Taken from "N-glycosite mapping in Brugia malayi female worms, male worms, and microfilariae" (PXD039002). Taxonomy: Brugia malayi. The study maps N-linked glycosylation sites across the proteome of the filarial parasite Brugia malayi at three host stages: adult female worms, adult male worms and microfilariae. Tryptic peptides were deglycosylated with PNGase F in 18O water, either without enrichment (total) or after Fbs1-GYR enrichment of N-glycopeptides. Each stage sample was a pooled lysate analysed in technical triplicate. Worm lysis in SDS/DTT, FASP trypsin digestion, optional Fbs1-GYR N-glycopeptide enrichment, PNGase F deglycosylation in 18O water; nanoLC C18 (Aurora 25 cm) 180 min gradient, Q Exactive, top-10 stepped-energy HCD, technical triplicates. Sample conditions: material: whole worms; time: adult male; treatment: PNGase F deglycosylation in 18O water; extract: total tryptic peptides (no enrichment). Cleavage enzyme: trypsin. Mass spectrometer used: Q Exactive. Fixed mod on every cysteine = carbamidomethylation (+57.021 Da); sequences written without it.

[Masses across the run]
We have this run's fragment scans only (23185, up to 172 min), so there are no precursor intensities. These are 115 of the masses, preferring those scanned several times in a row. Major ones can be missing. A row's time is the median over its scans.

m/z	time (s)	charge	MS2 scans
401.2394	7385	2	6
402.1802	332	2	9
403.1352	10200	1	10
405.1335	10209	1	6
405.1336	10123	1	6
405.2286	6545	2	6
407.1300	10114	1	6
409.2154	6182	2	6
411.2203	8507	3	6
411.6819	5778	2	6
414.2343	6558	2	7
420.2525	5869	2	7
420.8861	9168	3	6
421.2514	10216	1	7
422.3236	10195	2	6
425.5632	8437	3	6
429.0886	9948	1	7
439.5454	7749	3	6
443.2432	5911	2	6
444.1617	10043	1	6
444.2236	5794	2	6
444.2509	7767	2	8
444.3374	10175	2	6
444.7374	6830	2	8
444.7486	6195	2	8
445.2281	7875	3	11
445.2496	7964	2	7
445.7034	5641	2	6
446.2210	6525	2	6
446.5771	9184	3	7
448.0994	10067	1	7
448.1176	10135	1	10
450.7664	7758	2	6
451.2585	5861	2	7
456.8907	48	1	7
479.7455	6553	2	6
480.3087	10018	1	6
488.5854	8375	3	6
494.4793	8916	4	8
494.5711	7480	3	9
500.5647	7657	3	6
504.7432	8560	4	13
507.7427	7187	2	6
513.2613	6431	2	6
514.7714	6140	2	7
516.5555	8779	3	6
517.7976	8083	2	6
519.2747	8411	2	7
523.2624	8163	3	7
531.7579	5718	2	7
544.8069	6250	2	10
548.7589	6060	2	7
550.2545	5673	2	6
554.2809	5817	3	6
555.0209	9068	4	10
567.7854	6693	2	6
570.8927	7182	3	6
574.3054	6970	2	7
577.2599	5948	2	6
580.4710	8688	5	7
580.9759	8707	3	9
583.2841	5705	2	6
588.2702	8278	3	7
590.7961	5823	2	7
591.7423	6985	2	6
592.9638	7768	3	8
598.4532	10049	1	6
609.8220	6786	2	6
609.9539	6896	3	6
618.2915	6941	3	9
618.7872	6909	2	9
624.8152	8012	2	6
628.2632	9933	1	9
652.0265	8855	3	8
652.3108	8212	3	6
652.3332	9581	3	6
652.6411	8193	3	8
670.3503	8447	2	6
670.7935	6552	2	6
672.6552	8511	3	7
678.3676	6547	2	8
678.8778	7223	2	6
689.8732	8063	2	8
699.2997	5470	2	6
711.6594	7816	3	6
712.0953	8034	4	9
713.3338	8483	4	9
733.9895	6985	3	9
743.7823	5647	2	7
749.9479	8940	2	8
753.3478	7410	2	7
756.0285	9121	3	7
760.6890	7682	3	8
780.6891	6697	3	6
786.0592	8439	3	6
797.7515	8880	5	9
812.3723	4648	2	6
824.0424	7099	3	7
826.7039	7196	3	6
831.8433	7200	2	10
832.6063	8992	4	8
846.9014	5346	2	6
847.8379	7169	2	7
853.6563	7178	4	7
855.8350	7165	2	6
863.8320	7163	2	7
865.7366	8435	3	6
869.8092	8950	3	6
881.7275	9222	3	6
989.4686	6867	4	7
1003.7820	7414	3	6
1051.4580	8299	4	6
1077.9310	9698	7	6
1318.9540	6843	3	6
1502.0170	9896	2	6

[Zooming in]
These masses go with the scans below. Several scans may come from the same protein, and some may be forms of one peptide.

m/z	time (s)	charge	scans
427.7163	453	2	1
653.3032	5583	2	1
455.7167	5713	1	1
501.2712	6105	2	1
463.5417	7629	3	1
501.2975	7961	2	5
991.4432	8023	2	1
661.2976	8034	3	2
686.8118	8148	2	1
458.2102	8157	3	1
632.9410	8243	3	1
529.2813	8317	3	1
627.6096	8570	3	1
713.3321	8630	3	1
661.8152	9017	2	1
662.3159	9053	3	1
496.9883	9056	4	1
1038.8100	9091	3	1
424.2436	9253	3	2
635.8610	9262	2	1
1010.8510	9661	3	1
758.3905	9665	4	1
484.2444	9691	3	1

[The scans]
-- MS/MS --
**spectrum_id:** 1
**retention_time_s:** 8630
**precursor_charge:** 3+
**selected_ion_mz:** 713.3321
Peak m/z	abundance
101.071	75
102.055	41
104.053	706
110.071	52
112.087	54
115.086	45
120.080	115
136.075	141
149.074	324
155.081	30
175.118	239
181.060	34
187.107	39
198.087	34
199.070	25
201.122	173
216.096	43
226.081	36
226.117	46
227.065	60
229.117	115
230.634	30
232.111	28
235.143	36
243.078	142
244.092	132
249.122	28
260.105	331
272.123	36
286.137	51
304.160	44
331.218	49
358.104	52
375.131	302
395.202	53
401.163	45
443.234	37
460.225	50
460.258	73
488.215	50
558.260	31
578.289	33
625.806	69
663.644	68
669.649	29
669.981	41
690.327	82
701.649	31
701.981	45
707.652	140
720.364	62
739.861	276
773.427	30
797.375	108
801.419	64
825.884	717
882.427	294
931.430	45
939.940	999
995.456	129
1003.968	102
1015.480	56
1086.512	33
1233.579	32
Proposed sequence: MQDIGDVEFASQLEDERR
P(correct): 99%
Protein: Major antigen, putative (Bma-lfi-1.1, A0A4E9FCT2)
Matched peaks:
m/z 175.118: y1
m/z 331.218: y2
m/z 460.258: y3
m/z 230.634: y3^2
m/z 625.806: y10^2
m/z 690.327: y11^2
m/z 739.861: y12^2
m/z 797.375: y13^2
m/z 825.884: y14^2
m/z 882.427: y15^2
m/z 939.940: y16^2
m/z 1003.968: y17^2
m/z 669.649: y17^3
m/z 260.105: b2
m/z 375.131: b3
m/z 488.215: b4
m/z 443.234: y3-NH3
m/z 558.260: y4-NH3
m/z 1015.480: y8-NH3
m/z 1086.512: y9-NH3
m/z 1233.579: y10-NH3
m/z 931.430: y16-NH3^2
m/z 995.456: y17-NH3^2
m/z 243.078: b2-NH3
m/z 358.104: b3-NH3
m/z 232.111: a2
m/z 707.652: prec-NH3^3
m/z 198.087: int. SQ-H2O
m/z 201.122: int. DI-CO
m/z 216.096: int. SQ
m/z 229.117: int. DI
m/z 244.092: int. QD
m/z 272.123: int. GDV
m/z 286.137: int. DIG
m/z 401.163: int. DIGD
m/z 101.071: immonium Q
m/z 102.055: immonium E
m/z 104.053: immonium M
m/z 112.087: immonium R-NH3
m/z 120.080: immonium F
m/z 669.981: y17^3 13C

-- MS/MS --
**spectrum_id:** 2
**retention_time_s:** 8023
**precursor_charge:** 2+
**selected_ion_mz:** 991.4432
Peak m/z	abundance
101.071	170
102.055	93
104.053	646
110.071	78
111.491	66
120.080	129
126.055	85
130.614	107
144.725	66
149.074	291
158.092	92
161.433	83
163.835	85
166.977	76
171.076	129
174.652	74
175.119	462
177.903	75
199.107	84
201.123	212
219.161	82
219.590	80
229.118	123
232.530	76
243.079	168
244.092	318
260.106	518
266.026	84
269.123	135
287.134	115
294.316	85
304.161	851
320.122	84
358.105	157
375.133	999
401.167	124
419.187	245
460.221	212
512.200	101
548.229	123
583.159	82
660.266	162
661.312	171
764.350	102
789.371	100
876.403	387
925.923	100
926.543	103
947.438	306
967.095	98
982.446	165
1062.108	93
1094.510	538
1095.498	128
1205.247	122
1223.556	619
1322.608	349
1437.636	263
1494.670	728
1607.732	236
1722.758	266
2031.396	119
Against scan 1, the neutral mass is about 156.10 Da lighter. The peaks in common include scan 1's b2, b3 and y1. Moved by the same mass, divided by the ion's charge: that scan's y3 to 304.161 (y2 here), y17^2 to 925.923 (y16^2 here).
Proposed sequence: MQDIGDVEFASQLEDER
P(correct): 99%
Protein: Major antigen, putative (Bma-lfi-1.1, A0A4E9FCT2)
Matched peaks:
m/z 175.119: y1
m/z 304.161: y2
m/z 419.187: y3
m/z 548.229: y4
m/z 661.312: y5
m/z 789.371: y6
m/z 876.403: y7
m/z 947.438: y8
m/z 1094.510: y9
m/z 1223.556: y10
m/z 1322.608: y11
m/z 1437.636: y12
m/z 1494.670: y13
m/z 1607.732: y14
m/z 1722.758: y15
m/z 925.923: y16^2
m/z 260.106: b2
m/z 375.133: b3
m/z 660.266: b6
m/z 158.092: y1-NH3
m/z 287.134: y2-NH3
m/z 243.079: b2-NH3
m/z 358.105: b3-NH3
m/z 982.446: prec-H2O^2
m/z 201.123: int. DI-CO
m/z 229.118: int. DI
m/z 244.092: int. QD
m/z 401.167: int. DIGD
m/z 101.071: immonium Q
m/z 102.055: immonium E
m/z 104.053: immonium M
m/z 120.080: immonium F

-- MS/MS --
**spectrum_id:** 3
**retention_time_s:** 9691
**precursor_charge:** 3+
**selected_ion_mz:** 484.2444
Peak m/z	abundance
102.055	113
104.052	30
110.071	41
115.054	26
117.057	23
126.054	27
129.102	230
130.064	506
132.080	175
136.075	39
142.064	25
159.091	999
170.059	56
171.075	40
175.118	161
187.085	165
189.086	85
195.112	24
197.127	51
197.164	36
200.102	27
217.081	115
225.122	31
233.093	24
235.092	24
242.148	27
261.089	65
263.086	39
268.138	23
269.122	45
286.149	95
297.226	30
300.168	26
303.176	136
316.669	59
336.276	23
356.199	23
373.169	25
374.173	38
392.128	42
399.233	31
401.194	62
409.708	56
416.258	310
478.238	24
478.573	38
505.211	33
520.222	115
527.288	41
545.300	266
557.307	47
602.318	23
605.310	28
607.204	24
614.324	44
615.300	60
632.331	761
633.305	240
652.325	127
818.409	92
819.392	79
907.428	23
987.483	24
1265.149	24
Proposed sequence: KMMELWSELQR
P(correct): 99%
Protein: Major antigen, putative (Bma-lfi-1.1, A0A4E9FCT2)
Matched peaks:
m/z 175.118: y1
m/z 303.176: y2
m/z 416.258: y3
m/z 545.300: y4
m/z 632.331: y5
m/z 316.669: y5^2
m/z 818.409: y6
m/z 409.708: y6^2
m/z 520.222: b4
m/z 633.305: b5
m/z 286.149: y2-NH3
m/z 399.233: y3-NH3
m/z 527.288: y4-H2O
m/z 614.324: y5-H2O
m/z 373.169: b3-H2O
m/z 615.300: b5-H2O
m/z 401.194: b6-H2O^2
m/z 605.310: a5
m/z 478.238: prec-H2O^3
m/z 189.086: int. SE-CO
m/z 217.081: int. SE
m/z 233.093: int. ME-CO
m/z 235.092: int. MM-CO
m/z 242.148: int. LQ
m/z 261.089: int. ME
m/z 263.086: int. MM
m/z 300.168: int. LW
m/z 374.173: int. MEL
m/z 392.128: int. MME
m/z 505.211: int. MMEL
m/z 102.055: immonium E
m/z 104.052: immonium M
m/z 159.091: immonium W
m/z 478.573: prec-H2O^3 13C

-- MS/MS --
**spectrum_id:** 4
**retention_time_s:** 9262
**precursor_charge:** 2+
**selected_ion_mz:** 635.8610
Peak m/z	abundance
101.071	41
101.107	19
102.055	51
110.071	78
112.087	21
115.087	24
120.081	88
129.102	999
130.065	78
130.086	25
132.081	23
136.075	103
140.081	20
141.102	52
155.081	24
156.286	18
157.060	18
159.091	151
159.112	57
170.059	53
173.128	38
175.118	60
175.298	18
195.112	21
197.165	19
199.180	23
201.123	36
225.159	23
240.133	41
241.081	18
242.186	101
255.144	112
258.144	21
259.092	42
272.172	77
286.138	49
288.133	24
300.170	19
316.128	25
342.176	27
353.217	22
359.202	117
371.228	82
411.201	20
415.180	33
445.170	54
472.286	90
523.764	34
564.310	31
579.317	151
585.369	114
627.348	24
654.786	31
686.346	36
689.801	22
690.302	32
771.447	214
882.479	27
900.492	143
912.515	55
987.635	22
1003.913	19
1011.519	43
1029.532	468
Proposed sequence: LKEEWLLSPR
P(correct): 99%
Protein: Major antigen, putative (Bma-lfi-1.1, A0A4E9FCT2)
Matched peaks:
m/z 175.118: y1
m/z 272.172: y2
m/z 359.202: y3
m/z 472.286: y4
m/z 585.369: y5
m/z 771.447: y6
m/z 900.492: y7
m/z 1029.532: y8
m/z 579.317: y9^2
m/z 242.186: b2
m/z 371.228: b3
m/z 686.346: b5
m/z 912.515: b7
m/z 255.144: y2-NH3
m/z 342.176: y3-NH3
m/z 882.479: y7-H2O
m/z 1011.519: y8-H2O
m/z 225.159: b2-NH3
m/z 353.217: b3-H2O
m/z 627.348: prec-NH3^2
m/z 173.128: int. LS-CO
m/z 201.123: int. LS
m/z 240.133: int. KE-H2O
m/z 241.081: int. EE-H2O
m/z 258.144: int. KE
m/z 259.092: int. EE
m/z 288.133: int. EW-CO
m/z 300.170: int. WL
m/z 316.128: int. EW
m/z 445.170: int. EEW
m/z 101.107: immonium K
m/z 102.055: immonium E
m/z 112.087: immonium R-NH3
m/z 159.091: immonium W

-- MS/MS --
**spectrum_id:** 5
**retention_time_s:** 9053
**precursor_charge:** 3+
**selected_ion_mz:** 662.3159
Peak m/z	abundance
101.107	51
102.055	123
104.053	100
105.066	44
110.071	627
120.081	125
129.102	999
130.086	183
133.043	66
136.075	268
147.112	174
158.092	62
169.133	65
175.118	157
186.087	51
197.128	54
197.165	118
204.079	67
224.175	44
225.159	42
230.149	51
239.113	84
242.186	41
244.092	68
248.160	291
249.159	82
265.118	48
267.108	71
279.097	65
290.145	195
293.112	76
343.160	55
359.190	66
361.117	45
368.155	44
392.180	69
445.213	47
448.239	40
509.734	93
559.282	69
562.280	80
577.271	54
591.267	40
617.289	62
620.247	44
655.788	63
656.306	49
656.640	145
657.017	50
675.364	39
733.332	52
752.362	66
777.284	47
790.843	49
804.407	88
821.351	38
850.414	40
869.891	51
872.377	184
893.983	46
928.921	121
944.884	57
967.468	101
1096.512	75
Proposed sequence: KLYDMTHEYEINAETK
P(correct): 99%
Protein: Major antigen, putative (Bma-lfi-1.1, A0A4E9FCT2)
Matched peaks:
m/z 147.112: y1
m/z 248.160: y2
m/z 448.239: y4
m/z 562.280: y5
m/z 675.364: y6
m/z 804.407: y7
m/z 967.468: y8
m/z 1096.512: y9
m/z 617.289: y10^2
m/z 733.332: y12^2
m/z 790.843: y13^2
m/z 872.377: y14^2
m/z 928.921: y15^2
m/z 242.186: b2
m/z 752.362: b6
m/z 445.213: b7^2
m/z 509.734: b8^2
m/z 591.267: b9^2
m/z 655.788: b10^2
m/z 129.102: y1-H2O
m/z 130.086: y1-NH3
m/z 230.149: y2-H2O
m/z 359.190: y3-H2O
m/z 224.175: b2-H2O
m/z 225.159: b2-NH3
m/z 101.107: a1
m/z 656.306: prec-H2O^3
m/z 656.640: prec-NH3^3
m/z 158.092: int. NA-CO
m/z 186.087: int. NA
m/z 239.113: int. TH
m/z 265.118: int. EY-CO
m/z 267.108: int. HE
m/z 279.097: int. YD
m/z 293.112: int. EY
m/z 368.155: int. THE
m/z 392.180: int. LYD
m/z 102.055: immonium E
m/z 104.053: immonium M
m/z 110.071: immonium H
m/z 136.075: immonium Y

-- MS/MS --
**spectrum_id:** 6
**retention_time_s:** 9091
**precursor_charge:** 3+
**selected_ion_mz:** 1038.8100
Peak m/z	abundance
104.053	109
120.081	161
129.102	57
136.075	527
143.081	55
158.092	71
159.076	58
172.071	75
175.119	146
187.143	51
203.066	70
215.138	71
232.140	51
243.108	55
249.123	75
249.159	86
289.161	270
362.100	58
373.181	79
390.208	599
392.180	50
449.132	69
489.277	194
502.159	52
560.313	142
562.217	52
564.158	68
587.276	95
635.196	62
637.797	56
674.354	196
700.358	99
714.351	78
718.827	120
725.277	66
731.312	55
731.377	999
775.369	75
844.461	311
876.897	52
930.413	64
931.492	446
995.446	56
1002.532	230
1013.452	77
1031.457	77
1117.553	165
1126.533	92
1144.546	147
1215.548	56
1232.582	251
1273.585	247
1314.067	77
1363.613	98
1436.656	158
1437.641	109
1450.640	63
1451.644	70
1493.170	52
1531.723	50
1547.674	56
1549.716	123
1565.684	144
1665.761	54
Proposed sequence: ITGSGGNIDDTIEYIDSMDDASLGNAVTGGR
P(correct): 99%
Protein: Major antigen, putative (Bma-lfi-1.1, A0A4E9FCT2)
Matched peaks:
m/z 175.119: y1
m/z 232.140: y2
m/z 289.161: y3
m/z 390.208: y4
m/z 489.277: y5
m/z 560.313: y6
m/z 674.354: y7
m/z 731.377: y8
m/z 844.461: y9
m/z 931.492: y10
m/z 1002.532: y11
m/z 1117.553: y12
m/z 1232.582: y13
m/z 1363.613: y14
m/z 1450.640: y15
m/z 1565.684: y16
m/z 215.138: b2
m/z 587.276: b7
m/z 700.358: b8
m/z 930.413: b10
m/z 1031.457: b11
m/z 1144.546: b12
m/z 1273.585: b13
m/z 1436.656: b14
m/z 158.092: y1-NH3
m/z 373.181: y4-NH3
m/z 714.351: y8-NH3
m/z 1215.548: y13-NH3
m/z 1547.674: y16-H2O
m/z 1013.452: b11-H2O
m/z 1126.533: b12-H2O
m/z 1531.723: b15-H2O
m/z 187.143: a2
m/z 159.076: int. TG
m/z 172.071: int. GN
m/z 203.066: int. DS
m/z 243.108: int. GNA
m/z 362.100: int. MDD
m/z 392.180: int. YID
m/z 449.132: int. DSMD
m/z 104.053: immonium M
m/z 136.075: immonium Y
m/z 1451.644: y15 13C

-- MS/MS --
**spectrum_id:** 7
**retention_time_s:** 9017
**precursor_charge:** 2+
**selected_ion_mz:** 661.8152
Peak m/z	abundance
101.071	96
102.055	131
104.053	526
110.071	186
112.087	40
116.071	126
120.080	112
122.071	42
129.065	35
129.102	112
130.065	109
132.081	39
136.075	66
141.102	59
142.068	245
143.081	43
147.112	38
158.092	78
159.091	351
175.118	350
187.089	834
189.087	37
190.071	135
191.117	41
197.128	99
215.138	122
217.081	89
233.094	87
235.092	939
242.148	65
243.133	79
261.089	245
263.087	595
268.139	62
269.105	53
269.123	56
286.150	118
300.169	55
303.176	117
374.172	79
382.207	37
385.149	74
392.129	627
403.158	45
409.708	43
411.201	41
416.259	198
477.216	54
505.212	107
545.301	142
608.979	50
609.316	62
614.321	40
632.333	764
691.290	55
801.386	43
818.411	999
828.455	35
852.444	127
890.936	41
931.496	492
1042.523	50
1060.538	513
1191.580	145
Compared with scan 3, the neutral mass is about 128.10 Da lighter. Recurring here: scan 3's y1, y2, y3, y4, y5, y6 and y6^2. Moved by the same mass: scan 3's b4 to 392.129 (b3 here), b5 to 505.212 (b4 here).
Proposed sequence: MMELWSELQR
P(correct): 99%
Protein: Major antigen, putative (Bma-lfi-1.1, A0A4E9FCT2)
Matched peaks:
m/z 175.118: y1
m/z 303.176: y2
m/z 416.259: y3
m/z 545.301: y4
m/z 632.333: y5
m/z 818.411: y6
m/z 409.708: y6^2
m/z 931.496: y7
m/z 1060.538: y8
m/z 1191.580: y9
m/z 263.087: b2
m/z 392.129: b3
m/z 505.212: b4
m/z 691.290: b5
m/z 158.092: y1-NH3
m/z 286.150: y2-NH3
m/z 614.321: y5-H2O
m/z 801.386: y6-NH3
m/z 1042.523: y8-H2O
m/z 235.092: a2
m/z 477.216: a4
m/z 189.087: int. SE-CO
m/z 215.138: int. EL-CO
m/z 217.081: int. SE
m/z 233.094: int. ME-CO
m/z 242.148: int. LQ
m/z 243.133: int. EL
m/z 261.089: int. ME
m/z 300.169: int. LW
m/z 374.172: int. MEL
m/z 385.149: int. WSE-H2O
m/z 403.158: int. WSE
m/z 101.071: immonium Q
m/z 102.055: immonium E
m/z 104.053: immonium M
m/z 112.087: immonium R-NH3
m/z 159.091: immonium W

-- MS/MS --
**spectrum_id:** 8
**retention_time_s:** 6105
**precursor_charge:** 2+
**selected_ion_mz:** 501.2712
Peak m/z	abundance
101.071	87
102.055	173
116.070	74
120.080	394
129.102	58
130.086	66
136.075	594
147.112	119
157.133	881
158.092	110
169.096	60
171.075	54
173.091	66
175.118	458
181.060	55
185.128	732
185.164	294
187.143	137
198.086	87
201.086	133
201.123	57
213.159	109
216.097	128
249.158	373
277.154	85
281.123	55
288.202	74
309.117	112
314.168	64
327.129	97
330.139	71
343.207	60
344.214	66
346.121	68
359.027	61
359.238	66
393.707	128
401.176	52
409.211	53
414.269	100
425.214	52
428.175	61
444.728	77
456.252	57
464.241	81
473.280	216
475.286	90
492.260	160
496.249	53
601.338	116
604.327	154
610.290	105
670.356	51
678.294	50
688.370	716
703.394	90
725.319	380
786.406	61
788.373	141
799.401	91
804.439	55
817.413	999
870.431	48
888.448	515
Proposed sequence: LAESQNALR
P(correct): 99%
Protein: Major antigen, putative (Bma-lfi-1.1, A0A4E9FCT2)
Matched peaks:
m/z 175.118: y1
m/z 288.202: y2
m/z 359.238: y3
m/z 473.280: y4
m/z 601.338: y5
m/z 688.370: y6
m/z 817.413: y7
m/z 409.211: y7^2
m/z 888.448: y8
m/z 444.728: y8^2
m/z 185.128: b2
m/z 314.168: b3
m/z 158.092: y1-NH3
m/z 456.252: y4-NH3
m/z 670.356: y6-H2O
m/z 799.401: y7-H2O
m/z 870.431: y8-H2O
m/z 157.133: a2
m/z 492.260: prec-H2O^2
m/z 173.091: int. AE-CO
m/z 198.086: int. SQ-H2O
m/z 201.086: int. AE
m/z 216.097: int. SQ
m/z 330.139: int. SQN
m/z 401.176: int. SQNA
m/z 101.071: immonium Q
m/z 102.055: immonium E
Another precursor seems to contribute: YIDNASYR (2+), giving b2 277.154, y3 425.214, y4 496.249, y5 610.290, y6 725.319

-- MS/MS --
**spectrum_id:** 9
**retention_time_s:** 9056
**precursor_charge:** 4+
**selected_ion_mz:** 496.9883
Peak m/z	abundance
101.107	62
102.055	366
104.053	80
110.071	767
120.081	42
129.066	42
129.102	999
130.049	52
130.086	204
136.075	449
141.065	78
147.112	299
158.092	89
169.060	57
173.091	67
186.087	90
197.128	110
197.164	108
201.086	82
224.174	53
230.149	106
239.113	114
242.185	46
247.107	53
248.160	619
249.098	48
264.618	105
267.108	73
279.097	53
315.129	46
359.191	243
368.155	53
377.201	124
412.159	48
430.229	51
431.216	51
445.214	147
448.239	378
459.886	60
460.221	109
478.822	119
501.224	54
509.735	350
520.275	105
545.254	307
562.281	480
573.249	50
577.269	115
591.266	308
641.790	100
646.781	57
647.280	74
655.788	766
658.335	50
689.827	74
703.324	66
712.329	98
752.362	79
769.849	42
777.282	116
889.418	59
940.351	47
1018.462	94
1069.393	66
Same neutral mass as scan 5, at another charge and at about the same time. Recurring here: scan 5's b7^2, b8^2, b9^2, b10^2, y1, y2, y4 and y5.
Proposed sequence: KLYDMTHEYEINAETK
P(correct): 99%
Protein: Major antigen, putative (Bma-lfi-1.1, A0A4E9FCT2)
Matched peaks:
m/z 147.112: y1
m/z 248.160: y2
m/z 377.201: y3
m/z 448.239: y4
m/z 562.281: y5
m/z 242.185: b2
m/z 520.275: b4
m/z 752.362: b6
m/z 889.418: b7
m/z 445.214: b7^2
m/z 1018.462: b8
m/z 509.735: b8^2
m/z 591.266: b9^2
m/z 655.788: b10^2
m/z 712.329: b11^2
m/z 129.102: y1-H2O
m/z 130.086: y1-NH3
m/z 230.149: y2-H2O
m/z 359.191: y3-H2O
m/z 430.229: y4-H2O
m/z 431.216: y4-NH3
m/z 545.254: y5-NH3
m/z 658.335: y6-NH3
m/z 224.174: b2-H2O
m/z 501.224: b8-NH3^2
m/z 646.781: b10-H2O^2
m/z 647.280: b10-NH3^2
m/z 703.324: b11-H2O^2
m/z 101.107: a1
m/z 158.092: int. NA-CO
m/z 173.091: int. AE-CO
m/z 186.087: int. NA
m/z 201.086: int. AE
m/z 239.113: int. TH
m/z 249.098: int. HE-H2O
m/z 267.108: int. HE
m/z 279.097: int. YD
m/z 315.129: int. NAE
m/z 368.155: int. THE
m/z 102.055: immonium E
m/z 104.053: immonium M
m/z 110.071: immonium H
m/z 136.075: immonium Y

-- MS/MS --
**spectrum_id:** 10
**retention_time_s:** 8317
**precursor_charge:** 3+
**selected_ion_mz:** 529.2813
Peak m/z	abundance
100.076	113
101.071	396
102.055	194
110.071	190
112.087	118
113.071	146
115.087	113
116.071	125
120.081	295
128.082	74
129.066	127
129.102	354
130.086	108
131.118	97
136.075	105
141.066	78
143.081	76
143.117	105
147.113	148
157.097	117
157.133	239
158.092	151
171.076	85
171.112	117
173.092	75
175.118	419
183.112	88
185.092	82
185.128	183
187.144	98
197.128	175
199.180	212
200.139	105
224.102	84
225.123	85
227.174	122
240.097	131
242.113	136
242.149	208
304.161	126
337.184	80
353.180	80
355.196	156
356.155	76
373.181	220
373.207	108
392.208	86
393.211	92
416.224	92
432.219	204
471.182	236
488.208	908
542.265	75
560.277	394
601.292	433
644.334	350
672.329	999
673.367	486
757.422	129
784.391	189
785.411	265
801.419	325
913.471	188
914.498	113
Proposed sequence: RTDDLALQLQQER
P(correct): 99%
Protein: Major antigen, putative (Bma-lfi-1.1, A0A4E9FCT2)
Matched peaks:
m/z 175.118: y1
m/z 304.161: y2
m/z 432.219: y3
m/z 560.277: y4
m/z 673.367: y5
m/z 337.184: y5^2
m/z 801.419: y6
m/z 914.498: y7
m/z 373.181: b3
m/z 488.208: b4
m/z 601.292: b5
m/z 672.329: b6
m/z 785.411: b7
m/z 393.211: b7^2
m/z 913.471: b8
m/z 158.092: y1-NH3
m/z 542.265: y4-H2O
m/z 784.391: y6-NH3
m/z 392.208: y6-H2O^2
m/z 356.155: b3-NH3
m/z 471.182: b4-NH3
m/z 644.334: a6
m/z 757.422: a7
m/z 157.133: int. LA-CO
m/z 185.128: int. LA
m/z 242.149: int. LQ
m/z 101.071: immonium Q
m/z 102.055: immonium E
m/z 112.087: immonium R-NH3

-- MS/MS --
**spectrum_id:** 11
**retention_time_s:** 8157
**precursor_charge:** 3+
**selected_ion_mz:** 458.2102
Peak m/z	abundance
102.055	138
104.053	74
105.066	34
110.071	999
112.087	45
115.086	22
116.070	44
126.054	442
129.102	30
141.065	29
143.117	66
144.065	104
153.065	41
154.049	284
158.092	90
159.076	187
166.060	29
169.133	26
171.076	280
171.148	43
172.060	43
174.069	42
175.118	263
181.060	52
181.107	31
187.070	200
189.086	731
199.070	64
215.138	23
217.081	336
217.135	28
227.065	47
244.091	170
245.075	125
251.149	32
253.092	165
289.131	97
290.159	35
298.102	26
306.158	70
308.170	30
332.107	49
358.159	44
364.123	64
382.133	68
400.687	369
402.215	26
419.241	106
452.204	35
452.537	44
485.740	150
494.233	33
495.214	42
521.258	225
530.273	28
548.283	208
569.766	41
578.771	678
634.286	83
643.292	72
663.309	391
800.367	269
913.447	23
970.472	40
Proposed sequence: SEDAGLHDELMR
P(correct): 99%
Protein: Major antigen, putative (Bma-lfi-1.1, A0A4E9FCT2)
Matched peaks:
m/z 175.118: y1
m/z 306.158: y2
m/z 419.241: y3
m/z 548.283: y4
m/z 663.309: y5
m/z 800.367: y6
m/z 400.687: y6^2
m/z 913.447: y7
m/z 970.472: y8
m/z 485.740: y8^2
m/z 521.258: y9^2
m/z 578.771: y10^2
m/z 643.292: y11^2
m/z 217.081: b2
m/z 332.107: b3
m/z 158.092: y1-NH3
m/z 289.131: y2-NH3
m/z 402.215: y3-NH3
m/z 530.273: y4-H2O
m/z 569.766: y10-H2O^2
m/z 634.286: y11-H2O^2
m/z 199.070: b2-H2O
m/z 189.086: a2
m/z 452.204: prec-H2O^3
m/z 159.076: int. DA-CO
m/z 187.070: int. DA
m/z 227.065: int. ED-H2O
m/z 244.091: int. DAG
m/z 245.075: int. ED
m/z 251.149: int. LH
m/z 253.092: int. HD
m/z 308.170: int. GLH
m/z 358.159: int. DEL
m/z 364.123: int. HDE-H2O
m/z 382.133: int. HDE
m/z 495.214: int. LHDE
m/z 102.055: immonium E
m/z 104.053: immonium M
m/z 110.071: immonium H
m/z 112.087: immonium R-NH3
m/z 452.537: prec-H2O^3 13C

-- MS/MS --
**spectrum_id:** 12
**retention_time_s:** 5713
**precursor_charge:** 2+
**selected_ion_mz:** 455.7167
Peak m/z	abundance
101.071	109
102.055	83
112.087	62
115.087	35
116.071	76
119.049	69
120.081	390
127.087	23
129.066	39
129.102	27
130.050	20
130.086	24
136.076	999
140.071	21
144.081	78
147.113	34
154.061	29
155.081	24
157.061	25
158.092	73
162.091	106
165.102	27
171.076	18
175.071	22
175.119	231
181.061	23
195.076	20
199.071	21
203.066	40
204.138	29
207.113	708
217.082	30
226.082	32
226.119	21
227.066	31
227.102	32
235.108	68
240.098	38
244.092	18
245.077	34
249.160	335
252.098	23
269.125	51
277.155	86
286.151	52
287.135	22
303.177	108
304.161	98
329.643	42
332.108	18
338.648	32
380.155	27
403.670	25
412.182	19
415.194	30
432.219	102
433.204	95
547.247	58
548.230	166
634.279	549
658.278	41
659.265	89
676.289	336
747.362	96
Proposed sequence: YLSDEQR
P(correct): 99%
Protein: Major antigen, putative (Bma-lfi-1.1, A0A4E9FCT2)
Matched peaks:
m/z 175.119: y1
m/z 303.177: y2
m/z 432.219: y3
m/z 547.247: y4
m/z 634.279: y5
m/z 747.362: y6
m/z 277.155: b2
m/z 158.092: y1-NH3
m/z 286.151: y2-NH3
m/z 415.194: y3-NH3
m/z 249.160: a2
m/z 175.071: int. SD-CO
m/z 203.066: int. SD
m/z 217.082: int. DE-CO
m/z 227.066: int. DE-H2O
m/z 245.077: int. DE
m/z 332.108: int. SDE
m/z 101.071: immonium Q
m/z 102.055: immonium E
m/z 112.087: immonium R-NH3
m/z 136.076: immonium Y

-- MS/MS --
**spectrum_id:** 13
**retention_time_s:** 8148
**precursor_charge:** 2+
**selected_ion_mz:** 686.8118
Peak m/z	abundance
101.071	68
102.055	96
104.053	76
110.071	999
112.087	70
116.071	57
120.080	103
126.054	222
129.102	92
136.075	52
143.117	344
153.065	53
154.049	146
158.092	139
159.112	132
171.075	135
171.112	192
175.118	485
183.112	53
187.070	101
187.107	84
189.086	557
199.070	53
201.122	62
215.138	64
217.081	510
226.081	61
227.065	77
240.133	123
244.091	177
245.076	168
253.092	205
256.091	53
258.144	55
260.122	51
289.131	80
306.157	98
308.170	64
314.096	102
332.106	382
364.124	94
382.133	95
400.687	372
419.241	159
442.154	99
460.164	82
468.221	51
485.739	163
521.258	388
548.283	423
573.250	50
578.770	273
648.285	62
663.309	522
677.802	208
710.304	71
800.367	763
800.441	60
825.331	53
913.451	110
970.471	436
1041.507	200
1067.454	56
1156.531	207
Same neutral mass as scan 11, in a different charge state and at about the same time. Shared peaks include that scan's y5, y6, y6^2, y7, y8, y8^2, y9^2 and y10^2.
Proposed sequence: SEDAGLHDELMR
P(correct): 99%
Protein: Major antigen, putative (Bma-lfi-1.1, A0A4E9FCT2)
Matched peaks:
m/z 175.118: y1
m/z 306.157: y2
m/z 419.241: y3
m/z 548.283: y4
m/z 663.309: y5
m/z 800.367: y6
m/z 400.687: y6^2
m/z 913.451: y7
m/z 970.471: y8
m/z 485.739: y8^2
m/z 1041.507: y9
m/z 521.258: y9^2
m/z 1156.531: y10
m/z 578.770: y10^2
m/z 217.081: b2
m/z 332.106: b3
m/z 460.164: b5
m/z 573.250: b6
m/z 710.304: b7
m/z 825.331: b8
m/z 1067.454: b10
m/z 158.092: y1-NH3
m/z 289.131: y2-NH3
m/z 199.070: b2-H2O
m/z 314.096: b3-H2O
m/z 442.154: b5-H2O
m/z 189.086: a2
m/z 677.802: prec-H2O^2
m/z 143.117: int. GL-CO
m/z 171.112: int. GL
m/z 187.070: int. DA
m/z 227.065: int. ED-H2O
m/z 244.091: int. DAG
m/z 245.076: int. ED
m/z 253.092: int. HD
m/z 308.170: int. GLH
m/z 364.124: int. HDE-H2O
m/z 382.133: int. HDE
m/z 102.055: immonium E
m/z 104.053: immonium M
m/z 110.071: immonium H
m/z 112.087: immonium R-NH3

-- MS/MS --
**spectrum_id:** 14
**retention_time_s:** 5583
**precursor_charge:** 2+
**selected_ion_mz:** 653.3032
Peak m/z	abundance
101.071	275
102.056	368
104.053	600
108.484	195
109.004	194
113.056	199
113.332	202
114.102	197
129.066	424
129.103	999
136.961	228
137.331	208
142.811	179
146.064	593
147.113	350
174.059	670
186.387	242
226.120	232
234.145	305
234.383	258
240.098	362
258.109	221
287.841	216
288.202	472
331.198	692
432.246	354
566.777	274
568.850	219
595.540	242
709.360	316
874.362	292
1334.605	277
Proposed sequence: [Acetyl]-MEQAKEDTPSK
P(correct): 99%
Protein: Major antigen, putative (Bma-lfi-1.1, A0A4E9FCT2)
Matched peaks:
m/z 147.113: y1
m/z 234.145: y2
m/z 331.198: y3
m/z 432.246: y4
m/z 566.777: y10^2
m/z 174.059: b1
m/z 874.362: b7
m/z 129.103: y1-H2O
m/z 146.064: a1
m/z 101.071: immonium Q
m/z 102.056: immonium E
m/z 104.053: immonium M

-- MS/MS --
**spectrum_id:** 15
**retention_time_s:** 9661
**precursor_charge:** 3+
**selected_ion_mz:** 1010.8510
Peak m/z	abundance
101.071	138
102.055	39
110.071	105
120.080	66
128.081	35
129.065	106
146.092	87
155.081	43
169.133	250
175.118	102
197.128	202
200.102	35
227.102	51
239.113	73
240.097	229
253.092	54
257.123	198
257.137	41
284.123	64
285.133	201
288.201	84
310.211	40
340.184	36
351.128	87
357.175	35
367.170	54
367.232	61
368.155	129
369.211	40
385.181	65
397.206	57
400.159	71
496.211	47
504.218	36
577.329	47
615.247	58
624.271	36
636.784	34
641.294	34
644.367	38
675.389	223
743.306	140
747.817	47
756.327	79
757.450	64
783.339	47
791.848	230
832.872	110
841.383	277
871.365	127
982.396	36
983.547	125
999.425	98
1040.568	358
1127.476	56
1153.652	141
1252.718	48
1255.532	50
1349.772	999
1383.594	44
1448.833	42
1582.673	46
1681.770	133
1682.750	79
Proposed sequence: FHDSQQQQQQQQAVPVIGPELINELR
P(correct): 99%
Protein: Major antigen, putative (Bma-lfi-1.1, A0A4E9FCT2)
Matched peaks:
m/z 175.118: y1
m/z 288.201: y2
m/z 644.367: y5
m/z 757.450: y6
m/z 983.547: y8
m/z 1040.568: y9
m/z 1153.652: y10
m/z 577.329: y10^2
m/z 1252.718: y11
m/z 1349.772: y12
m/z 675.389: y12^2
m/z 1448.833: y13
m/z 285.133: b2
m/z 400.159: b3
m/z 615.247: b5
m/z 743.306: b6
m/z 871.365: b7
m/z 999.425: b8
m/z 1127.476: b9
m/z 1255.532: b10
m/z 1383.594: b11
m/z 756.327: b12^2
m/z 791.848: b13^2
m/z 1681.770: b14
m/z 841.383: b14^2
m/z 982.396: b8-NH3
m/z 747.817: b12-NH3^2
m/z 783.339: b13-NH3^2
m/z 832.872: b14-NH3^2
m/z 257.137: a2
m/z 155.081: int. GP
m/z 169.133: int. VP-CO
m/z 197.128: int. VP
m/z 200.102: int. QA
m/z 227.102: int. PE
m/z 253.092: int. HD
m/z 257.123: int. QQ
m/z 284.123: int. GPE
m/z 310.211: int. PVI
m/z 340.184: int. PEL
m/z 357.175: int. INE
m/z 367.232: int. AVPV
m/z 385.181: int. QQQ
m/z 397.206: int. IGPE
m/z 101.071: immonium Q
m/z 102.055: immonium E
m/z 110.071: immonium H
m/z 120.080: immonium F

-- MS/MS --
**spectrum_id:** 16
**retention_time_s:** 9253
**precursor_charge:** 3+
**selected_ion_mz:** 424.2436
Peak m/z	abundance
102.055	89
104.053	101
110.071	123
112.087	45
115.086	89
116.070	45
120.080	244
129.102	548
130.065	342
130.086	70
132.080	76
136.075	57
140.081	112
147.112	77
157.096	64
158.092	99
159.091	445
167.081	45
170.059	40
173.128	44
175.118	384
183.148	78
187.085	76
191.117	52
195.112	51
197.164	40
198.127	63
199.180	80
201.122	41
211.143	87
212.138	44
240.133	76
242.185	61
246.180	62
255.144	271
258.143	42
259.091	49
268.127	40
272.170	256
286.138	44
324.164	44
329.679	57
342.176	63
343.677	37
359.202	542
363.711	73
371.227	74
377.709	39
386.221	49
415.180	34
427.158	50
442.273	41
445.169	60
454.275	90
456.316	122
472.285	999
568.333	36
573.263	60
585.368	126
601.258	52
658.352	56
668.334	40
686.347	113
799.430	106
The same neutral mass as scan 4, in a different charge state and at about the same time. Recurring here: scan 4's b2, b3, b5, y1, y2, y3, y4 and y5.
Proposed sequence: LKEEWLLSPR
P(correct): 98%
Protein: Major antigen, putative (Bma-lfi-1.1, A0A4E9FCT2)
Matched peaks:
m/z 175.118: y1
m/z 272.170: y2
m/z 359.202: y3
m/z 472.285: y4
m/z 585.368: y5
m/z 242.185: b2
m/z 371.227: b3
m/z 686.347: b5
m/z 343.677: b5^2
m/z 799.430: b6
m/z 158.092: y1-NH3
m/z 255.144: y2-NH3
m/z 342.176: y3-NH3
m/z 454.275: y4-H2O
m/z 668.334: b5-H2O
m/z 658.352: a5
m/z 173.128: int. LS-CO
m/z 201.122: int. LS
m/z 240.133: int. KE-H2O
m/z 258.143: int. KE
m/z 259.091: int. EE
m/z 427.158: int. EEW-H2O
m/z 445.169: int. EEW
m/z 573.263: int. KEEW
m/z 102.055: immonium E
m/z 112.087: immonium R-NH3
m/z 159.091: immonium W

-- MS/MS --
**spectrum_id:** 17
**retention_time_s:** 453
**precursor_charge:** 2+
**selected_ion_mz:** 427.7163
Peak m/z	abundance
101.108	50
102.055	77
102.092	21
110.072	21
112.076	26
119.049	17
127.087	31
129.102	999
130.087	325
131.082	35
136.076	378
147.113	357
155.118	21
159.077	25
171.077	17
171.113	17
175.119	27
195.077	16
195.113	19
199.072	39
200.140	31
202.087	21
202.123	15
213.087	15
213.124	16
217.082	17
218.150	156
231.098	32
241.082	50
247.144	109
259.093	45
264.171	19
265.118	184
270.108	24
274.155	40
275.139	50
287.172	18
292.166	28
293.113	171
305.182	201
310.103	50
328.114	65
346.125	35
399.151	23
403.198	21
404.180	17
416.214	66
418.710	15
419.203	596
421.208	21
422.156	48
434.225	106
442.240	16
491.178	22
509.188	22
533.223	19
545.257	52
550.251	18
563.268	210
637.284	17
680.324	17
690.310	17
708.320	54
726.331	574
Proposed sequence: KYEESAK
P(correct): 99%
Protein: Major antigen, putative (Bma-lfi-1.1, A0A4E9FCT2)
Matched peaks:
m/z 147.113: y1
m/z 218.150: y2
m/z 305.182: y3
m/z 434.225: y4
m/z 563.268: y5
m/z 726.331: y6
m/z 292.166: b2
m/z 421.208: b3
m/z 550.251: b4
m/z 637.284: b5
m/z 708.320: b6
m/z 129.102: y1-H2O
m/z 130.087: y1-NH3
m/z 200.140: y2-H2O
m/z 287.172: y3-H2O
m/z 416.214: y4-H2O
m/z 545.257: y5-H2O
m/z 274.155: b2-H2O
m/z 275.139: b2-NH3
m/z 403.198: b3-H2O
m/z 404.180: b3-NH3
m/z 533.223: b4-NH3
m/z 690.310: b6-H2O
m/z 101.108: a1
m/z 264.171: a2
m/z 680.324: a6
m/z 418.710: prec-H2O^2
m/z 419.203: prec-NH3^2
m/z 131.082: int. SA-CO
m/z 159.077: int. SA
m/z 199.072: int. ES-H2O
m/z 217.082: int. ES
m/z 231.098: int. EE-CO
m/z 241.082: int. EE-H2O
m/z 259.093: int. EE
m/z 265.118: int. YE-CO
m/z 293.113: int. YE
m/z 328.114: int. EES-H2O
m/z 346.125: int. EES
m/z 422.156: int. YEE
m/z 509.188: int. YEES
m/z 102.055: immonium E
m/z 136.076: immonium Y

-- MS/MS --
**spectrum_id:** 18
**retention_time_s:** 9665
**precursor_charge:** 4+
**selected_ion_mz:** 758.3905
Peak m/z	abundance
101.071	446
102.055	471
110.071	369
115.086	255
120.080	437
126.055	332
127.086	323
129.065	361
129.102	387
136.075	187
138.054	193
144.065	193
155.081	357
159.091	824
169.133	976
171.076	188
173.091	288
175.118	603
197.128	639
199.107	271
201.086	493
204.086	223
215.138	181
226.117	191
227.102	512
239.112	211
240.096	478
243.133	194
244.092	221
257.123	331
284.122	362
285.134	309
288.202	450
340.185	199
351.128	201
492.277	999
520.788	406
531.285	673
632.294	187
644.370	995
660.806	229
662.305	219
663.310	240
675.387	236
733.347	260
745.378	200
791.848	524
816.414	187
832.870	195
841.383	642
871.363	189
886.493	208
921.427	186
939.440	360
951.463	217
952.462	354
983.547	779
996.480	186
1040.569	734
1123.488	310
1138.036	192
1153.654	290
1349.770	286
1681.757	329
The same neutral mass as scan 15, in a different charge state and at about the same time. The peaks in common include scan 15's y1, y2, y5, y8, y9, y10, y12 and y12^2.
Proposed sequence: FHDSQQQQQQQQAVPVIGPELINELR
P(correct): 90%
Protein: Major antigen, putative (Bma-lfi-1.1, A0A4E9FCT2)
Matched peaks:
m/z 175.118: y1
m/z 288.202: y2
m/z 531.285: y4
m/z 644.370: y5
m/z 886.493: y7
m/z 983.547: y8
m/z 492.277: y8^2
m/z 1040.569: y9
m/z 520.788: y9^2
m/z 1153.654: y10
m/z 1349.770: y12
m/z 675.387: y12^2
m/z 285.134: b2
m/z 871.363: b7
m/z 791.848: b13^2
m/z 1681.757: b14
m/z 841.383: b14^2
m/z 939.440: b16^2
m/z 832.870: b14-NH3^2
m/z 127.086: int. GP-CO
m/z 155.081: int. GP
m/z 169.133: int. VP-CO
m/z 197.128: int. VP
m/z 199.107: int. PE-CO
m/z 215.138: int. EL-CO
m/z 227.102: int. PE
m/z 243.133: int. EL
m/z 244.092: int. NE
m/z 257.123: int. QQ
m/z 284.122: int. GPE
m/z 340.185: int. PEL
m/z 101.071: immonium Q
m/z 102.055: immonium E
m/z 110.071: immonium H
m/z 120.080: immonium F

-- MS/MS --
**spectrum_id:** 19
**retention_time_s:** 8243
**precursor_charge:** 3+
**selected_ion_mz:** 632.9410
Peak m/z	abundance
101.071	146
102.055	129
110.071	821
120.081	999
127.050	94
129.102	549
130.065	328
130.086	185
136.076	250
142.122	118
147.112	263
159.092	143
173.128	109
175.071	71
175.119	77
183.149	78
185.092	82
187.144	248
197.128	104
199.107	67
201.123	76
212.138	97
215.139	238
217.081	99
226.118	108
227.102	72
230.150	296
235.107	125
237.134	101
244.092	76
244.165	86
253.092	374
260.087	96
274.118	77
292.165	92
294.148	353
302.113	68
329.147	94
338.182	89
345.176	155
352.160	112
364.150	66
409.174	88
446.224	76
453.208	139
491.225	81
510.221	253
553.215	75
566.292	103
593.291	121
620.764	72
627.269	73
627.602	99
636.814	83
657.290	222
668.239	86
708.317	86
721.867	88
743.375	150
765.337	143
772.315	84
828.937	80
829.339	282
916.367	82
Proposed sequence: LTVHDWNDSGDFTDM[Oxidation]K
P(correct): 99%
Protein: Major antigen, putative (Bma-lfi-1.1, A0A4E9FCT2)
Matched peaks:
m/z 147.112: y1
m/z 294.148: y2
m/z 409.174: y3
m/z 510.221: y4
m/z 657.290: y5
m/z 329.147: y5^2
m/z 772.315: y6
m/z 829.339: y7
m/z 916.367: y8
m/z 215.139: b2
m/z 566.292: b5
m/z 491.225: b8^2
m/z 620.764: b11^2
m/z 129.102: y1-H2O
m/z 130.086: y1-NH3
m/z 230.150: y2-CH4SO
m/z 345.176: y3-CH4SO
m/z 446.224: y4-CH4SO
m/z 593.291: y5-CH4SO
m/z 708.317: y6-CH4SO
m/z 765.337: y7-CH4SO
m/z 197.128: b2-H2O
m/z 187.144: a2
m/z 627.269: prec-NH3^3
m/z 173.128: int. TV-CO
m/z 201.123: int. TV
m/z 217.081: int. TD
m/z 237.134: int. VH
m/z 253.092: int. HD
m/z 260.087: int. DSG
m/z 274.118: int. DW-CO
m/z 302.113: int. DW
m/z 338.182: int. TVH
m/z 352.160: int. VHD
m/z 364.150: int. DFT
m/z 453.208: int. TVHD
m/z 553.215: int. HDWN
m/z 110.071: immonium H
m/z 120.081: immonium F
m/z 159.092: immonium W
m/z 627.602: prec-NH3^3 13C

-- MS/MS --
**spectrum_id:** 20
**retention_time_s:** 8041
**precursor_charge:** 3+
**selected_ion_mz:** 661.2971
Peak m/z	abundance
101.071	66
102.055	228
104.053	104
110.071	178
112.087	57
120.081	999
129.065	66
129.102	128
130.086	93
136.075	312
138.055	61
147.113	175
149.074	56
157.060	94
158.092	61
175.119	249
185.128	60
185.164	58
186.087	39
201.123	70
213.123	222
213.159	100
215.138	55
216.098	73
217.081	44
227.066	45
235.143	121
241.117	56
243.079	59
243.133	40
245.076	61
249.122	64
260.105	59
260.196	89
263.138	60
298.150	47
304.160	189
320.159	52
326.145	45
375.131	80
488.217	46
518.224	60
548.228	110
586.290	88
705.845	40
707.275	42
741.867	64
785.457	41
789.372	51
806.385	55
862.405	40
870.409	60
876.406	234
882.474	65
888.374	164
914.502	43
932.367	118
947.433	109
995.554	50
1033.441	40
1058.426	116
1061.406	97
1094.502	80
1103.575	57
The same neutral mass as scan 2, in a different charge state and at about the same time. Shared peaks include scan 2's b3, y1, y2, y4, y6, y7, y8 and y9.
Proposed sequence: MQDIGDVEFASQLEDER
P(correct): 99%
Protein: Major antigen, putative (Bma-lfi-1.1, A0A4E9FCT2)
Matched peaks:
m/z 175.119: y1
m/z 304.160: y2
m/z 548.228: y4
m/z 789.372: y6
m/z 876.406: y7
m/z 947.433: y8
m/z 1094.502: y9
m/z 260.105: b2
m/z 375.131: b3
m/z 488.217: b4
m/z 888.374: b8
m/z 158.092: y1-NH3
m/z 243.079: b2-NH3
m/z 101.071: immonium Q
m/z 102.055: immonium E
m/z 104.053: immonium M
m/z 112.087: immonium R-NH3
m/z 120.081: immonium F

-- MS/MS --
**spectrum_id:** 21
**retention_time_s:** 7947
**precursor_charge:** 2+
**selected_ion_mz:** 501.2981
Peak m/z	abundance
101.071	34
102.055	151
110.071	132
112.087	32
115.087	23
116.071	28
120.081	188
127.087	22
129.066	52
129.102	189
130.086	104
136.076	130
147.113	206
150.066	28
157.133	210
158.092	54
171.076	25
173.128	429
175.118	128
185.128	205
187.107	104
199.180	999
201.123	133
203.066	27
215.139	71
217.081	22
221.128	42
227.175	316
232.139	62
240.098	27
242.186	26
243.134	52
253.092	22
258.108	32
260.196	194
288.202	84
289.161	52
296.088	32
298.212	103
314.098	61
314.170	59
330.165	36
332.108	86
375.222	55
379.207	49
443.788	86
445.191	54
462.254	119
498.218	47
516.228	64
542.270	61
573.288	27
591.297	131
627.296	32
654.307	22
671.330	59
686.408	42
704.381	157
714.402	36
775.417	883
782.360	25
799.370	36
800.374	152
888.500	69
Proposed sequence: LIALESDLK
P(correct): 99%
Protein: Major antigen, putative (Bma-lfi-1.1, A0A4E9FCT2)
Matched peaks:
m/z 147.113: y1
m/z 260.196: y2
m/z 375.222: y3
m/z 462.254: y4
m/z 591.297: y5
m/z 704.381: y6
m/z 775.417: y7
m/z 888.500: y8
m/z 227.175: b2
m/z 298.212: b3
m/z 129.102: y1-H2O
m/z 130.086: y1-NH3
m/z 242.186: y2-H2O
m/z 573.288: y5-H2O
m/z 379.207: y7-H2O^2
m/z 199.180: a2
m/z 157.133: int. IA-CO
m/z 185.128: int. IA
m/z 203.066: int. SD
m/z 215.139: int. LE-CO
m/z 217.081: int. ES
m/z 243.134: int. LE
m/z 314.098: int. ESD-H2O
m/z 314.170: int. ALE
m/z 330.165: int. LES
m/z 332.108: int. ESD
m/z 445.191: int. LESD
m/z 102.055: immonium E

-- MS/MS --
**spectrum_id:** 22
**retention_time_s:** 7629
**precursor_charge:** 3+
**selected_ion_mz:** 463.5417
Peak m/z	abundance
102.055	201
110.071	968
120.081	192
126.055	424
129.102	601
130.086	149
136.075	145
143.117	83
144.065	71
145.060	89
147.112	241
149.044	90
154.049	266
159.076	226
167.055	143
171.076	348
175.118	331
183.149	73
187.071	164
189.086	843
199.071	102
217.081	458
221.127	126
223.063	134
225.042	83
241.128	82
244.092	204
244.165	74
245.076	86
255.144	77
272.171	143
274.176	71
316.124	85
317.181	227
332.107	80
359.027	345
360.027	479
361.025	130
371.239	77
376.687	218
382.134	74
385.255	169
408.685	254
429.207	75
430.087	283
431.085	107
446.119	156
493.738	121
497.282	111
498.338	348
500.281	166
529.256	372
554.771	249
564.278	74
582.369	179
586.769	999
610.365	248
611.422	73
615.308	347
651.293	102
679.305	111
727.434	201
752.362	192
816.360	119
Relative to scan 13, this peptide measures about 15.99 Da heavier. Recurring here: that scan's b2, b3 and y1. Shifted by that mass, divided by the ion's charge: that scan's y4 to 564.278, y5 to 679.305, y6 to 816.360, y6^2 to 408.685, y8^2 to 493.738.
Proposed sequence: SEDAGLHDELM[Oxidation]R
P(correct): 99%
Protein: Major antigen, putative (Bma-lfi-1.1, A0A4E9FCT2)
Matched peaks:
m/z 175.118: y1
m/z 564.278: y4
m/z 679.305: y5
m/z 816.360: y6
m/z 408.685: y6^2
m/z 493.738: y8^2
m/z 529.256: y9^2
m/z 586.769: y10^2
m/z 651.293: y11^2
m/z 217.081: b2
m/z 332.107: b3
m/z 371.239: y3-CH4SO
m/z 500.281: y4-CH4SO
m/z 615.308: y5-CH4SO
m/z 752.362: y6-CH4SO
m/z 376.687: y6-CH4SO^2
m/z 554.771: y10-CH4SO^2
m/z 199.071: b2-H2O
m/z 189.086: a2
m/z 244.092: int. DAG
m/z 382.134: int. HDE
m/z 102.055: immonium E
m/z 110.071: immonium H

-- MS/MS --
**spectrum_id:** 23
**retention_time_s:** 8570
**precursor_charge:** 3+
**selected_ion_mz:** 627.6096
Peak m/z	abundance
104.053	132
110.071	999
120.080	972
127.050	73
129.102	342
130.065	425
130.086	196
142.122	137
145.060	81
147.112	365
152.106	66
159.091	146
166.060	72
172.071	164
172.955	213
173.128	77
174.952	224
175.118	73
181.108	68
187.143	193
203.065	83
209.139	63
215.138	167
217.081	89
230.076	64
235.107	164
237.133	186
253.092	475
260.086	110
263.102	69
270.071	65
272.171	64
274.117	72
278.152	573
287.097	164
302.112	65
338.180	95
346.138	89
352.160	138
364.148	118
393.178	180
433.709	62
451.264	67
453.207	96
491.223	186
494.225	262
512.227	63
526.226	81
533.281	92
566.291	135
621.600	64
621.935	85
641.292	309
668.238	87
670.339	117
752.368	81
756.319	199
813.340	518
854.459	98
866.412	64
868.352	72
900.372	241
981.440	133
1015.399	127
Against scan 19, the neutral mass is about 15.99 Da lighter. Recurring here: that scan's b2, b5, b8^2 and y1. Shifted by that mass: scan 19's y2 to 278.152, y3 to 393.178, y4 to 494.225, y5 to 641.292, y6 to 756.319.
Proposed sequence: LTVHDWNDSGDFTDMK
P(correct): 99%
Protein: Major antigen, putative (Bma-lfi-1.1, A0A4E9FCT2)
Matched peaks:
m/z 147.112: y1
m/z 278.152: y2
m/z 393.178: y3
m/z 494.225: y4
m/z 641.292: y5
m/z 756.319: y6
m/z 813.340: y7
m/z 900.372: y8
m/z 1015.399: y9
m/z 215.138: b2
m/z 451.264: b4
m/z 566.291: b5
m/z 752.368: b6
m/z 866.412: b7
m/z 433.709: b7^2
m/z 981.440: b8
m/z 491.223: b8^2
m/z 129.102: y1-H2O
m/z 130.086: y1-NH3
m/z 526.226: b9-NH3^2
m/z 187.143: a2
m/z 621.600: prec-H2O^3
m/z 621.935: prec-NH3^3
m/z 127.050: int. SG-H2O
m/z 145.060: int. SG
m/z 203.065: int. DS
m/z 209.139: int. VH-CO
m/z 217.081: int. TD
m/z 230.076: int. ND
m/z 235.107: int. DF-CO
m/z 237.133: int. VH
m/z 253.092: int. HD
m/z 260.086: int. DSG
m/z 263.102: int. DF
m/z 274.117: int. DW-CO
m/z 302.112: int. DW
m/z 338.180: int. TVH
m/z 346.138: int. DFT-H2O
m/z 352.160: int. VHD
m/z 364.148: int. DFT
m/z 453.207: int. TVHD
m/z 104.053: immonium M
m/z 110.071: immonium H
m/z 120.080: immonium F
m/z 159.091: immonium W

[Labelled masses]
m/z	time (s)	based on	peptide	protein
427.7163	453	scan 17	KYEESAK	Bma-lfi-1.1
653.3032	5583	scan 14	[Acetyl]-MEQAKEDTPSK	Bma-lfi-1.1
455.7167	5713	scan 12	YLSDEQR	Bma-lfi-1.1
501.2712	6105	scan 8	LAESQNALR	Bma-lfi-1.1
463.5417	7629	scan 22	SEDAGLHDELM[Oxidation]R	Bma-lfi-1.1
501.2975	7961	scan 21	LIALESDLK	Bma-lfi-1.1
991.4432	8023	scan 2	MQDIGDVEFASQLEDER	Bma-lfi-1.1
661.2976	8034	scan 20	MQDIGDVEFASQLEDER	Bma-lfi-1.1
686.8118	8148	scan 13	SEDAGLHDELMR	Bma-lfi-1.1
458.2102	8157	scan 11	SEDAGLHDELMR	Bma-lfi-1.1
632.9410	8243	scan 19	LTVHDWNDSGDFTDM[Oxidation]K	Bma-lfi-1.1
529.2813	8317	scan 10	RTDDLALQLQQER	Bma-lfi-1.1
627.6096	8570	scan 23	LTVHDWNDSGDFTDMK	Bma-lfi-1.1
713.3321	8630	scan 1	MQDIGDVEFASQLEDERR	Bma-lfi-1.1
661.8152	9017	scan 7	MMELWSELQR	Bma-lfi-1.1
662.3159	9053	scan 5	KLYDMTHEYEINAETK	Bma-lfi-1.1
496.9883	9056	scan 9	KLYDMTHEYEINAETK	Bma-lfi-1.1
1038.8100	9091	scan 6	ITGSGGNIDDTIEYIDSMDDASLGNAVTGGR	Bma-lfi-1.1
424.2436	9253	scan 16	LKEEWLLSPR	Bma-lfi-1.1
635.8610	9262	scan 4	LKEEWLLSPR	Bma-lfi-1.1
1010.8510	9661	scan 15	FHDSQQQQQQQQAVPVIGPELINELR	Bma-lfi-1.1
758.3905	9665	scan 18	FHDSQQQQQQQQAVPVIGPELINELR	Bma-lfi-1.1
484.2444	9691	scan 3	KMMELWSELQR	Bma-lfi-1.1

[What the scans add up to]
- Scans 1, 2, 3, 4, 5, 6, 7, 8, 9, 10, 11, 12, 13, 14, 15, 16, 17, 18, 19, 20, 21, 22 and 23: 16 peptides of Major antigen, putative (Bma-lfi-1.1, A0A4E9FCT2). These scans cover residues 1-11, 26-56, 108-133, 136-166, 204-221, 292-317, 321-339, 355-363 and 369-393 of its 2029 residues.